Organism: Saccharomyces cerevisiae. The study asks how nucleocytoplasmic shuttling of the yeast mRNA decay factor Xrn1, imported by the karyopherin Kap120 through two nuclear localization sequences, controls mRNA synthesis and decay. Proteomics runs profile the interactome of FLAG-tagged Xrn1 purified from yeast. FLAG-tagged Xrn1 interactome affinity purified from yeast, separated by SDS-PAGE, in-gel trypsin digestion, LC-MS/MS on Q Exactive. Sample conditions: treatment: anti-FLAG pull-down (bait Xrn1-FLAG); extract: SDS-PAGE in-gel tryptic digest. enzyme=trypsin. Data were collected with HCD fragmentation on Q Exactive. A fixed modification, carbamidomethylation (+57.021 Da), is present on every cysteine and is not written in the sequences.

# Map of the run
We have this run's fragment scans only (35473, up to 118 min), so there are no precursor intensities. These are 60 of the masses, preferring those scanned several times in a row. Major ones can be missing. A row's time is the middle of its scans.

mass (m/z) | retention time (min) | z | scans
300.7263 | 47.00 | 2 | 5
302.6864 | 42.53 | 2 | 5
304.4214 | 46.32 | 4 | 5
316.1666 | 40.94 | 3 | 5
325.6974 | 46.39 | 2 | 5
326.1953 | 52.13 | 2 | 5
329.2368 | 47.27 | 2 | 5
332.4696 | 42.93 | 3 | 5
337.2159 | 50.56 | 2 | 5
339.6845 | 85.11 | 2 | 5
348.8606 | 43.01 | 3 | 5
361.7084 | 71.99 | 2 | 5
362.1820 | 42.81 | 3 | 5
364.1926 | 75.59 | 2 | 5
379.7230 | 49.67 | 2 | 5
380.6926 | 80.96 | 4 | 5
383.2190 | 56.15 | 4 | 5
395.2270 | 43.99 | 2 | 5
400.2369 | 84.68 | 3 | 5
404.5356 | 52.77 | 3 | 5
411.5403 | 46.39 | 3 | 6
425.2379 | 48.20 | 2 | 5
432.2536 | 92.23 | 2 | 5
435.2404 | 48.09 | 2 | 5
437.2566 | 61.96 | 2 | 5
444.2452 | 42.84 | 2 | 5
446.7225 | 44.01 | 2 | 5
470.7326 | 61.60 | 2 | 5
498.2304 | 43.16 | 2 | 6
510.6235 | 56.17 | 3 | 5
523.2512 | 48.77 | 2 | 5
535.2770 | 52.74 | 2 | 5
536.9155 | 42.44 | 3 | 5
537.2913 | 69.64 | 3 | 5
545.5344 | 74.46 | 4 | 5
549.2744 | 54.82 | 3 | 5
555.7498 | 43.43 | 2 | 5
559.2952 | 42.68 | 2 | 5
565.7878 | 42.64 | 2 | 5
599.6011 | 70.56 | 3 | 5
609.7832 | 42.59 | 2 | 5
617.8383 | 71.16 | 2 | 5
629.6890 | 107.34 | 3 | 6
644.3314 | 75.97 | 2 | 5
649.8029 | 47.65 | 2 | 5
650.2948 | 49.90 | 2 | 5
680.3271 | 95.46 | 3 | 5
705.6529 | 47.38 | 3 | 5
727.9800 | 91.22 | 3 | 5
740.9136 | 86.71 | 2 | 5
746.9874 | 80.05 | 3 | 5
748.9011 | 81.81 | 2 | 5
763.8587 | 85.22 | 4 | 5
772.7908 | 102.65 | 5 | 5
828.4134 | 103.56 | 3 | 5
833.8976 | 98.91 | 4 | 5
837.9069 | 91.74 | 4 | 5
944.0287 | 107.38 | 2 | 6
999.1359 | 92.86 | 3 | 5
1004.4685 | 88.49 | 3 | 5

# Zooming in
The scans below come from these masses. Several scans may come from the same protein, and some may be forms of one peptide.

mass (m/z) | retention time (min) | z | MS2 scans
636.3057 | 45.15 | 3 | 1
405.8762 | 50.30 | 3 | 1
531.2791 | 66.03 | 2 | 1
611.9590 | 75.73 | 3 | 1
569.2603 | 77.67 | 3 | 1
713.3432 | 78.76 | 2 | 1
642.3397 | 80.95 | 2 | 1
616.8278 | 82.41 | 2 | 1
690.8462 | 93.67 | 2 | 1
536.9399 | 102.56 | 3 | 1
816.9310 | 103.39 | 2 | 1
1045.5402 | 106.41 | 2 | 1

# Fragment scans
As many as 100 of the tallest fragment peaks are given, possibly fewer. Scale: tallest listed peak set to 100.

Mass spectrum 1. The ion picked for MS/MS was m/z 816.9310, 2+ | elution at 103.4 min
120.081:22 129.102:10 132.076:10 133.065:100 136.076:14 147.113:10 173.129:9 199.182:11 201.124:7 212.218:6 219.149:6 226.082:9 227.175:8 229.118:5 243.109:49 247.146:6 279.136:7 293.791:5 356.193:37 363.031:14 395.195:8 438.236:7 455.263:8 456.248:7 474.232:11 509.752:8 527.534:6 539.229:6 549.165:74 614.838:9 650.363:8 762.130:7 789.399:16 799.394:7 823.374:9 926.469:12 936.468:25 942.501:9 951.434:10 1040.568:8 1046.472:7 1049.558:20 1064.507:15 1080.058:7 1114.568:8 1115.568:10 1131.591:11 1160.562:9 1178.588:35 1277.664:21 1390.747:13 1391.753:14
Fragment assignments: 147.113 = y1, 789.399 = y7, 936.468 = y8, 1049.558 = y9, 1178.588 = y10, 1277.664 = y11, 1390.747 = y12, 243.109 = b2, 356.193 = b3, 455.263 = b4, 129.102 = y1-H2O, 226.082 = b2-NH3, 438.236 = b4-NH3, 120.081 = immonium F, 1391.753 = y12 isotope
First choice: NQLVEIFGEEDVLK
Chance of being right: 99%
From: Multisubstrate pseudouridine synthase 7 (PUS7, Q08647)

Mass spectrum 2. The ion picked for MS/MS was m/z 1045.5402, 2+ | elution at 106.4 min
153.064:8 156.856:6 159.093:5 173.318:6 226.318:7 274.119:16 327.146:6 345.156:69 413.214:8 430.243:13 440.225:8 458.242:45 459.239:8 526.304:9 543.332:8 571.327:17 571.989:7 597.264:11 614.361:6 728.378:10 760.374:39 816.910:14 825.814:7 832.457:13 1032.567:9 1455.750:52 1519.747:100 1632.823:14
Fragment assignments: 832.457 = y7, 1032.567 = y9, 1519.747 = y13, 760.374 = y13++, 1632.823 = y14, 816.910 = y14++, 274.119 = b2, 345.156 = b3, 458.242 = b4, 571.327 = b5, 1455.750 = y13-CH4SO, 728.378 = y13-CH4SO++, 327.146 = b3-H2O, 440.225 = b4-H2O, 430.243 = a4, 543.332 = a5, 159.093 = immonium W
First choice: SWALLPNM(+15.99)ETVLNSLTER
Chance of being right: 90%
From: Eukaryotic translation initiation factor 3 subunit C (NIP1, P32497)

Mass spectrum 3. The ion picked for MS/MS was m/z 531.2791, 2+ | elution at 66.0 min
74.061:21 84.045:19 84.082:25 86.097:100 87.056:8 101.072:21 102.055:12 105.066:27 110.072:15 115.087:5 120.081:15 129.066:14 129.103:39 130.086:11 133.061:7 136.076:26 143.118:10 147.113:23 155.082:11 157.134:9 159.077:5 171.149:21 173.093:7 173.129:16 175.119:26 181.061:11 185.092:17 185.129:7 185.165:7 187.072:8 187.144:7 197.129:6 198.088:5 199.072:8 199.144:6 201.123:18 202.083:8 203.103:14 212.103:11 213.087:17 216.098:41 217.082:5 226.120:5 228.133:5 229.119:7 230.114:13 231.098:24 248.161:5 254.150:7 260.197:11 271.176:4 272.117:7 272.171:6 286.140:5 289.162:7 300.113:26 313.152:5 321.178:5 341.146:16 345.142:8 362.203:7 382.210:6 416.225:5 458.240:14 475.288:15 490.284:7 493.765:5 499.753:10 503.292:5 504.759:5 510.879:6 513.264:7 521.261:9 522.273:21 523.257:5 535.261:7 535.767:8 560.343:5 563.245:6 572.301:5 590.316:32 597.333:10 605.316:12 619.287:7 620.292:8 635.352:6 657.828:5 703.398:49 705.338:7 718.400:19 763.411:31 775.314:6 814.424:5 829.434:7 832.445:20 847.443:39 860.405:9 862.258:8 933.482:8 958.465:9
Fragment assignments: 147.113 = y1, 248.161 = y2, 362.203 = y3, 475.288 = y4, 590.316 = y5, 703.398 = y6, 832.445 = y7, 933.482 = y8, 129.066 = b2, 230.114 = b3, 129.103 = y1-H2O, 130.086 = y1-NH3, 572.301 = y5-H2O, 814.424 = y7-H2O, 458.240 = y8-H2O++, 493.765 = y9-H2O++, 212.103 = b3-H2O, 341.146 = b4-H2O, 101.072 = a2, 522.273 = precursor-H2O++, 74.061 = immonium T, 84.045 = immonium E-H2O, 84.082 = immonium K-NH3, 86.097 = immonium L/I, 87.056 = immonium N, 102.055 = immonium E
First choice: GATEIDLNTK
Chance of being right: 99%
From: Probable ATP-dependent permease (ADP1, P25371)

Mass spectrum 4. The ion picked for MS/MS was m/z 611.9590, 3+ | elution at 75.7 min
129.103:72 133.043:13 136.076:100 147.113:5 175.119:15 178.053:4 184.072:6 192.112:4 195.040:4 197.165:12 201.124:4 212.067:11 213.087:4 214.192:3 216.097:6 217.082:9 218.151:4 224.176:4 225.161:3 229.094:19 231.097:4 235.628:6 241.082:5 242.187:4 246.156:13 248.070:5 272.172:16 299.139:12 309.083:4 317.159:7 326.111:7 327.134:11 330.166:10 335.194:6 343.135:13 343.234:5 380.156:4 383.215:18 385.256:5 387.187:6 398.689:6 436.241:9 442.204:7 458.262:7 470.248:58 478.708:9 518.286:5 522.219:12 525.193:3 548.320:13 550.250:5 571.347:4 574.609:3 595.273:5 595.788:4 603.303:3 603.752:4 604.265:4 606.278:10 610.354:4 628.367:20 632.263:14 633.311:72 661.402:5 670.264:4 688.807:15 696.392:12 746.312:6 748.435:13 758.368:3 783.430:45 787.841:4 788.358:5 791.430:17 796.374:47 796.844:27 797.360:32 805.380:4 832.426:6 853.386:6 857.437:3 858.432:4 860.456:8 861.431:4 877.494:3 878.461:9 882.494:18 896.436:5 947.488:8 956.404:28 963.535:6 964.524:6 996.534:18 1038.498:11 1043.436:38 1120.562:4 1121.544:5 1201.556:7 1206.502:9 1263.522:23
Fragment assignments: 175.119 = y1, 246.156 = y2, 383.215 = y3, 192.112 = y3++, 470.248 = y4, 235.628 = y4++, 633.311 = y5, 317.159 = y5++, 796.374 = y6, 398.689 = y6++, 956.404 = y7, 478.708 = y7++, 1043.436 = y8, 522.219 = y8++, 1206.502 = y9, 603.752 = y9++, 1263.522 = y10, 632.263 = y10++, 688.807 = y11++, 796.844 = y13++, 853.386 = y14++, 242.187 = b2, 343.234 = b3, 458.262 = b4, 571.347 = b5, 628.367 = b6, 791.430 = b7, 878.461 = b8, 1038.498 = b9, 1201.556 = b10, 787.841 = y13-H2O++, 224.176 = b2-H2O, 225.161 = b2-NH3, 610.354 = b6-H2O, 860.456 = b8-H2O, 861.431 = b8-NH3, 214.192 = a2, 606.278 = precursor-NH3+++, 217.082 = internal TD, 248.070 = internal SC, 299.139 = internal YY-CO, 327.134 = internal YY, 330.166 = internal ITD, 387.187 = internal TDLG, 133.043 = immonium C(cam), 136.076 = immonium Y
First choice: KITDLGYSCYYSHAR
Chance of being right: 99%
From: ATP-dependent RNA helicase DHH1 (DHH1, P39517)
Probably co-isolated: NNNVSFLTTSK, 2+, precursor 612.82. Ions: 147.113 = y1, 229.094 = b2, 335.194 = y3, 343.135 = b3, 436.241 = y4, 442.204 = b4, 696.392 = y6, 783.430 = y7, 882.494 = y8, 996.534 = y9

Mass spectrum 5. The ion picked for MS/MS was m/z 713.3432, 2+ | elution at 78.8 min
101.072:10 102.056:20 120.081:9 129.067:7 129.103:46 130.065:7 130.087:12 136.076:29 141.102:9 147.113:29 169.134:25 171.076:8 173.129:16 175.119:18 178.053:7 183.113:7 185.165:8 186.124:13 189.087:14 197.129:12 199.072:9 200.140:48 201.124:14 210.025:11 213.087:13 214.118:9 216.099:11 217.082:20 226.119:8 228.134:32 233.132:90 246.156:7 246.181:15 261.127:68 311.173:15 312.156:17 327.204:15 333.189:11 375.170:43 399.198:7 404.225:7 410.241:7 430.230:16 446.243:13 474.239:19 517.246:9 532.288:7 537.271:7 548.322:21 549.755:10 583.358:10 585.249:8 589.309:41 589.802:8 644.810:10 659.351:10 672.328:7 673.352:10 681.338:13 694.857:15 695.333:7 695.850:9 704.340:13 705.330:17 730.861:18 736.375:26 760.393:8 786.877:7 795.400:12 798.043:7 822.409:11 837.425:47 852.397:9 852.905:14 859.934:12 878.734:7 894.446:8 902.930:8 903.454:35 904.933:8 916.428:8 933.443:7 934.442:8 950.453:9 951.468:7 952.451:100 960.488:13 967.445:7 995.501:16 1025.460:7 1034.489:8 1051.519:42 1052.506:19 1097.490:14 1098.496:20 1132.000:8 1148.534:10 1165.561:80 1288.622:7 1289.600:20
Fragment assignments: 175.119 = y1, 246.156 = y2, 333.189 = y3, 404.225 = y4, 532.288 = y5, 589.309 = y6, 736.375 = y7, 837.425 = y8, 952.451 = y9, 1051.519 = y10, 1165.561 = y11, 261.127 = b2, 375.170 = b3, 474.239 = b4, 934.442 = y9-H2O, 1034.489 = y10-NH3, 1148.534 = y11-NH3, 197.129 = b2-CH4SO, 311.173 = b3-CH4SO, 410.241 = b4-CH4SO, 233.132 = a2, 446.243 = a4, 704.340 = precursor-H2O++, 327.204 = internal LNV, 101.072 = immonium Q, 120.081 = immonium F
First choice: M(+15.99)LNVDTFGQASAR
Chance of being right: 99%
From: Protein SCD6 (SCD6, P45978)

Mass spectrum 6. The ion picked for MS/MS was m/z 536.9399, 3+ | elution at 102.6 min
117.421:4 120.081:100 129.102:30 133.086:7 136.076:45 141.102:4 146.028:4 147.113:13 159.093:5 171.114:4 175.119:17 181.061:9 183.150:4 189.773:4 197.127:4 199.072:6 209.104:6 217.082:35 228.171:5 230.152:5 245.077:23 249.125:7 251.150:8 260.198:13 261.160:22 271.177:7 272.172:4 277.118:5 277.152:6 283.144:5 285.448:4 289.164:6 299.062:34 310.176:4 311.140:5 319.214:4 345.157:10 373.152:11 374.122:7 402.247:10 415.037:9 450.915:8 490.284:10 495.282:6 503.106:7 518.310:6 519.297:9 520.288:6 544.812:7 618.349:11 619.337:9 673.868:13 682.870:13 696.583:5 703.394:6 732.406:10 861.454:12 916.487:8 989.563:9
Fragment assignments: 147.113 = y1, 260.198 = y2, 490.284 = y4, 619.337 = y5, 732.406 = y6, 861.454 = y7, 989.563 = y8, 495.282 = y8++, 544.812 = y9++, 618.349 = y10++, 682.870 = y11++, 245.077 = b2, 374.122 = b3, 129.102 = y1-H2O, 673.868 = y11-H2O++, 217.082 = a2, 228.171 = internal VK, 249.125 = internal EF-CO, 277.118 = internal EF, 120.081 = immonium F
First choice: DEEFVKEIETELK
Chance of being right: 99%
From: SAGA complex/transcription factor TFIID complex subunit TAF5 (TAF5, P38129)

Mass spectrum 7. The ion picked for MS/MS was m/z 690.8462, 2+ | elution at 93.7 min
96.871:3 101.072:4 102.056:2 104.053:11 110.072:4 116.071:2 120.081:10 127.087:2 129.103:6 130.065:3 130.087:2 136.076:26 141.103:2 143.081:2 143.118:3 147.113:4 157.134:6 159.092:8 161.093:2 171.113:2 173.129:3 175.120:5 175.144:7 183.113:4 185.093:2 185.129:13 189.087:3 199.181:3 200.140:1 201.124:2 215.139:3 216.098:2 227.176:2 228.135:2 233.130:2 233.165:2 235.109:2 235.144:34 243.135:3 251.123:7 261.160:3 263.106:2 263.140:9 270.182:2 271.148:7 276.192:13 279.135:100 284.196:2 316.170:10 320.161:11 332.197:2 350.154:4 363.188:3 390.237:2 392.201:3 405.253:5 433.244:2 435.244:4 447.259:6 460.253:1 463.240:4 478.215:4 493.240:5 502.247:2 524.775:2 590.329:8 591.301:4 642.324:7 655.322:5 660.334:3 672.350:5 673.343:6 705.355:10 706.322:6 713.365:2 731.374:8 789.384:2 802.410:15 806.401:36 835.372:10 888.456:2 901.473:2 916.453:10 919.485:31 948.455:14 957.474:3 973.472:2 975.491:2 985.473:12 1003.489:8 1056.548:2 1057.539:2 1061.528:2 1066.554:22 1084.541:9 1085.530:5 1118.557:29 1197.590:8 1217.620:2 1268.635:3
Fragment assignments: 147.113 = y1, 363.188 = y3, 478.215 = y4, 591.301 = y5, 706.322 = y6, 835.372 = y7, 948.455 = y8, 1061.528 = y9, 1118.557 = y10, 1217.620 = y11, 263.140 = b2, 320.161 = b3, 433.244 = b4, 129.103 = y1-H2O, 130.087 = y1-NH3, 235.144 = a2, 405.253 = a4, 270.182 = internal VGL, 284.196 = internal GLL, 102.056 = immonium E, 136.076 = immonium Y
First choice: YVGLLEDIDSEK
Chance of being right: 99%
From: Protein SCD6 (SCD6, P45978)

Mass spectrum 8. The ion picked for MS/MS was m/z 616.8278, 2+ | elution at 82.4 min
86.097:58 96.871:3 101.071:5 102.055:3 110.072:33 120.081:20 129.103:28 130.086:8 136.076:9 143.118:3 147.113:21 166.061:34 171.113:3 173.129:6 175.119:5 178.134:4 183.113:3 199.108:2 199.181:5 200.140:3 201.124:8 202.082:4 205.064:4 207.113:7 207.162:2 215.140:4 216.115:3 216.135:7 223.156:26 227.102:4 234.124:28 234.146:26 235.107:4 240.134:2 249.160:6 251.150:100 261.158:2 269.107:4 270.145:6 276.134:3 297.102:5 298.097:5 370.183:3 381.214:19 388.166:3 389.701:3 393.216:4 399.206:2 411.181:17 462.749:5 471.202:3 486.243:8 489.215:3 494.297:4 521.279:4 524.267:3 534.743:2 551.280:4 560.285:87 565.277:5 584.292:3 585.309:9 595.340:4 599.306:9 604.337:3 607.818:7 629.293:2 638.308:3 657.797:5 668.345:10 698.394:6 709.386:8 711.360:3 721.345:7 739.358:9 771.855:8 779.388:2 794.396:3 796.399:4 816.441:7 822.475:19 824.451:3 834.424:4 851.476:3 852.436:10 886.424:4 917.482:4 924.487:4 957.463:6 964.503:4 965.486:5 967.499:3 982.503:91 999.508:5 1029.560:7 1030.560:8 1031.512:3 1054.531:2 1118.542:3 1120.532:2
Fragment assignments: 147.113 = y1, 234.146 = y2, 381.214 = y3, 494.297 = y4, 595.340 = y5, 709.386 = y6, 822.475 = y7, 982.503 = y8, 560.285 = y9++, 251.150 = b2, 411.181 = b3, 524.267 = b4, 638.308 = b5, 739.358 = b6, 370.183 = b6++, 852.436 = b7, 999.508 = b8, 129.103 = y1-H2O, 130.086 = y1-NH3, 216.135 = y2-H2O, 964.503 = y8-H2O, 965.486 = y8-NH3, 551.280 = y9-H2O++, 721.345 = b6-H2O, 834.424 = b7-H2O, 223.156 = a2, 711.360 = a6, 824.451 = a7, 607.818 = precursor-H2O++, 207.113 = internal FS-CO, 215.140 = internal TL, 235.107 = internal FS, 261.158 = internal LF, 298.097 = internal HC, 388.166 = internal CLN, 489.215 = internal CLNT, 86.097 = immonium L/I, 110.072 = immonium H, 120.081 = immonium F
First choice: LHCLNTLFSK
Chance of being right: 99%
From: ATP-dependent RNA helicase DHH1 (DHH1, P39517)

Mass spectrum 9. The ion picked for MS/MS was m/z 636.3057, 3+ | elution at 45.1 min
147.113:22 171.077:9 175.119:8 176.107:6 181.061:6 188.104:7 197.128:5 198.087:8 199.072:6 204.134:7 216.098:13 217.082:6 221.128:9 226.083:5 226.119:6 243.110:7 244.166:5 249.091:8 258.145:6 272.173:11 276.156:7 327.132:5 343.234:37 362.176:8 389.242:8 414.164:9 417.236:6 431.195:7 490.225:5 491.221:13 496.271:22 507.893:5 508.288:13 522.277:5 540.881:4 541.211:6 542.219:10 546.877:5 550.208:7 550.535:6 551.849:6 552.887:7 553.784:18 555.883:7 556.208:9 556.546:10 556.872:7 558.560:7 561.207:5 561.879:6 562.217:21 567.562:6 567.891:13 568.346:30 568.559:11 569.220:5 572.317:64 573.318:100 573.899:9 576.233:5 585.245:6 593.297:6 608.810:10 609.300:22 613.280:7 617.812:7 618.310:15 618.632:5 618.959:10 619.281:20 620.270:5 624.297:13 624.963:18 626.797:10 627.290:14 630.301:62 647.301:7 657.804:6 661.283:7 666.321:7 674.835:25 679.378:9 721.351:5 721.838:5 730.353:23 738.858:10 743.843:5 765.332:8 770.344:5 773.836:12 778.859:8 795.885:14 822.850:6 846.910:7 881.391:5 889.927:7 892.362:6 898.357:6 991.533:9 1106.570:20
Fragment assignments: 147.113 = y1, 343.234 = y3, 568.346 = y5, 417.236 = y7++, 991.533 = y9, 496.271 = y9++, 1106.570 = y10, 553.784 = y10++, 617.812 = y11++, 674.835 = y12++, 738.858 = y13++, 795.885 = y14++, 889.927 = y16++, 216.098 = b2, 679.378 = y6-NH3, 608.810 = y11-H2O++, 609.300 = y11-NH3++, 666.321 = y12-NH3++, 730.353 = y13-NH3++, 198.087 = b2-H2O, 199.072 = b2-NH3, 414.164 = b4-NH3, 542.219 = b5-NH3, 661.283 = b12-H2O++, 773.836 = b14-H2O++, 822.850 = b15-NH3++, 188.104 = a2, 630.301 = precursor-H2O+++
First choice: QSTNQNQN(+0.98)GTHQPQPVK
Chance of being right: 99%
From: SAGA complex/transcription factor TFIID complex subunit TAF5 (TAF5, P38129)

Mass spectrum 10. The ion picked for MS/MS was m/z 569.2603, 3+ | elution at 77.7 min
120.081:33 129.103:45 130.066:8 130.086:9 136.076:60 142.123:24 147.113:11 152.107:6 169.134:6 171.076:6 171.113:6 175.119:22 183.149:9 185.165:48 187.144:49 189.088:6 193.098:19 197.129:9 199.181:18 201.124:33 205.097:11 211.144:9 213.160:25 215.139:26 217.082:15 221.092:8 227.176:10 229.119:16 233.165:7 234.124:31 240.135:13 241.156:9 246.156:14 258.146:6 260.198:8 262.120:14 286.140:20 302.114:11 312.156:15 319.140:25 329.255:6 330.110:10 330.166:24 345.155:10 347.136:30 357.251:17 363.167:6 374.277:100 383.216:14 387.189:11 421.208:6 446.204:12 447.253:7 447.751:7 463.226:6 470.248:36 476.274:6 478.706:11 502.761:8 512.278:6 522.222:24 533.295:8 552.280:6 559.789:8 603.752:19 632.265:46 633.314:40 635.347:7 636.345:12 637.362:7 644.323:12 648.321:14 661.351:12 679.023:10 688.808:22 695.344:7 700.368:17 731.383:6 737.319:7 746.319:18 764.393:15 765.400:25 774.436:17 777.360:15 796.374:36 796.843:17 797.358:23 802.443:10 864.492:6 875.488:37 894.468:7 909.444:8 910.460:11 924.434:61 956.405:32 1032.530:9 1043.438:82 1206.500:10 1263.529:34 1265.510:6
Against scan 4, the neutral mass is about 128.10 Da lighter. Shared peaks include scan 4's y8, y8++, y9, y9++, y10, y10++, y11++ and y13++. Shifted by that mass: that scan's b3 to 215.139 (b2 here), b4 to 330.166 (b3 here).
Fragment assignments: 175.119 = y1, 246.156 = y2, 383.216 = y3, 470.248 = y4, 633.314 = y5, 796.374 = y6, 956.405 = y7, 478.706 = y7++, 1043.438 = y8, 522.222 = y8++, 1206.500 = y9, 603.752 = y9++, 1263.529 = y10, 632.265 = y10++, 688.808 = y11++, 746.319 = y12++, 796.843 = y13++, 215.139 = b2, 330.166 = b3, 737.319 = y12-H2O++, 197.129 = b2-H2O, 312.156 = b3-H2O, 187.144 = a2, 286.140 = internal DLG, 387.189 = internal TDLG, 421.208 = internal LGYS, 136.076 = immonium Y
First choice: ITDLGYSCYYSHAR
Chance of being right: 99%
From: ATP-dependent RNA helicase DHH1 (DHH1, P39517)
Probably co-isolated: NFTIQGSEIK, 2+, precursor 568.80. Ions: 147.113 = y1, 260.198 = y2, 262.120 = b2, 363.167 = b3, 476.274 = y4, 533.295 = y5, 661.351 = y6, 774.436 = y7, 875.488 = y8

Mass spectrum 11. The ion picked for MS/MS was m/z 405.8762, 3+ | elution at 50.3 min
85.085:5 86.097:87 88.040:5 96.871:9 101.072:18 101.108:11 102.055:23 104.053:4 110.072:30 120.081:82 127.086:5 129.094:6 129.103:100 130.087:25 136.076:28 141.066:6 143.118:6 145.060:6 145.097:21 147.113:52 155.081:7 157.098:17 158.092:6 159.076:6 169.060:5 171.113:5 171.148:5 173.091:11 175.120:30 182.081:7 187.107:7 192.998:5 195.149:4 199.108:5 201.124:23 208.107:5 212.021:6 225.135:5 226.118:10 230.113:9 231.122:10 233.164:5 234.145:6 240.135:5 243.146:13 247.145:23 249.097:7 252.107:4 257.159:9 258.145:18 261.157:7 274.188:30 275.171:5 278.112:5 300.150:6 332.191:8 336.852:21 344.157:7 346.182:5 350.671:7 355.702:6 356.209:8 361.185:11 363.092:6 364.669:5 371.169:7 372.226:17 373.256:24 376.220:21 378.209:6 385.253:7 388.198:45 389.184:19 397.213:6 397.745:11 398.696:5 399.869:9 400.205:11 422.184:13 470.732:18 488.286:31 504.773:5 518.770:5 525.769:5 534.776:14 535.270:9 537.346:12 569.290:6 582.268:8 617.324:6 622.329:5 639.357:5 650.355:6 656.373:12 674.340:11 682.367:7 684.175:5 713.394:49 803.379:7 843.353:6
Fragment assignments: 175.120 = y1, 274.188 = y2, 373.256 = y3, 488.286 = y4, 617.324 = y5, 674.340 = y6, 803.379 = y7, 470.732 = y8++, 534.776 = y9++, 300.150 = b5++, 364.669 = b6++, 843.353 = b7, 422.184 = b7++, 158.092 = y1-NH3, 257.159 = y2-NH3, 525.769 = y9-H2O++, 582.268 = b5-NH3, 399.869 = precursor-H2O+++, 400.205 = precursor-NH3+++, 88.040 = immonium D, 101.108 = immonium K, 102.055 = immonium E, 110.072 = immonium H, 120.081 = immonium F
First choice: FKHEGEDVVR
Chance of being right: 99%
From: Protein FMP25, mitochondrial (FMP25, Q08023)

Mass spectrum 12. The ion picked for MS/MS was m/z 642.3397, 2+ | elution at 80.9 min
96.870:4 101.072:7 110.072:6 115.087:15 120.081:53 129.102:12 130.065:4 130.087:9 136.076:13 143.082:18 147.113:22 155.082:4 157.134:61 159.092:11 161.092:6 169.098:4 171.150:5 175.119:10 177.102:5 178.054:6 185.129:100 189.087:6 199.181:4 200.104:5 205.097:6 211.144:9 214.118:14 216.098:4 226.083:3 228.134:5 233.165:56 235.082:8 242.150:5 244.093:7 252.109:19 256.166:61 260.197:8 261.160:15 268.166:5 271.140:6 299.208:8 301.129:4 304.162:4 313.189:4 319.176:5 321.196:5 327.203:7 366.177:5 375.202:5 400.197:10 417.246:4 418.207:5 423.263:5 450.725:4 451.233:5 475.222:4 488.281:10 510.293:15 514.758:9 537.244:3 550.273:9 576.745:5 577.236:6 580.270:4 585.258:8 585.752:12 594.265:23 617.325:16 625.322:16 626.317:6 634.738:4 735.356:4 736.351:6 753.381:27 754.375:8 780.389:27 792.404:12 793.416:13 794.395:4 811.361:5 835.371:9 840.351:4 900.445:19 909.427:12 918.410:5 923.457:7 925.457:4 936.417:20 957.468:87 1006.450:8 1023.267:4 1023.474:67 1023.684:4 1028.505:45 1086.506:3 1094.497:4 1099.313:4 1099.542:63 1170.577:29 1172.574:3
Fragment assignments: 147.113 = y1, 260.197 = y2, 423.263 = y3, 510.293 = y4, 625.322 = y5, 753.381 = y6, 900.445 = y7, 450.725 = y7++, 957.468 = y8, 1028.505 = y9, 514.758 = y9++, 1099.542 = y10, 550.273 = y10++, 1170.577 = y11, 185.129 = b2, 256.166 = b3, 327.203 = b4, 129.102 = y1-H2O, 130.087 = y1-NH3, 736.351 = y6-NH3, 157.134 = a2, 299.208 = a4, 115.087 = internal AA-CO, 143.082 = internal AA, 177.102 = internal GF-CO, 200.104 = internal AAG, 205.097 = internal GF, 214.118 = internal AAA, 216.098 = internal QD-CO, 244.093 = internal QD, 271.140 = internal AAAG, 101.072 = immonium Q, 120.081 = immonium F, 136.076 = immonium Y
First choice: IAAAGFQDSYIK
Chance of being right: 90%
From: SAGA complex/transcription factor TFIID complex subunit TAF5 (TAF5, P38129)

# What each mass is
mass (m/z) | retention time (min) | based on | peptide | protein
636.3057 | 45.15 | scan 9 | QSTNQNQN(+0.98)GTHQPQPVK | TAF5
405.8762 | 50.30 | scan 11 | FKHEGEDVVR | FMP25
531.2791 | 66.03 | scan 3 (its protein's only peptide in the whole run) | GATEIDLNTK | ADP1 (rests on one peptide)
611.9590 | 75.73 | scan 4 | KITDLGYSCYYSHAR | DHH1
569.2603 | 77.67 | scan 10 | ITDLGYSCYYSHAR | DHH1
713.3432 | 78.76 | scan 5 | M(+15.99)LNVDTFGQASAR | SCD6
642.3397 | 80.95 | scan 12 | IAAAGFQDSYIK | TAF5
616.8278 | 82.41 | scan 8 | LHCLNTLFSK | DHH1
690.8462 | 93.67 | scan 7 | YVGLLEDIDSEK | SCD6
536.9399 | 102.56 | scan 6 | DEEFVKEIETELK | TAF5
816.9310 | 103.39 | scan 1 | NQLVEIFGEEDVLK | PUS7
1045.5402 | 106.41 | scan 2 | SWALLPNM(+15.99)ETVLNSLTER | NIP1

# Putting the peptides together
- Scans 4, 8 and 10: 3 peptides of ATP-dependent RNA helicase DHH1 (DHH1, P39517). These scans cover residues 271-280 and 302-316 of its 506 residues.
- Scans 5 and 7: 2 peptides of Protein SCD6 (SCD6, P45978). These scans cover residues 19-30 and 270-282 of its 349 residues.
- Scans 6, 9 and 12: 3 peptides of SAGA complex/transcription factor TFIID complex subunit TAF5 (TAF5, P38129). These scans cover residues 5-21, 325-337 and 480-491 of its 798 residues.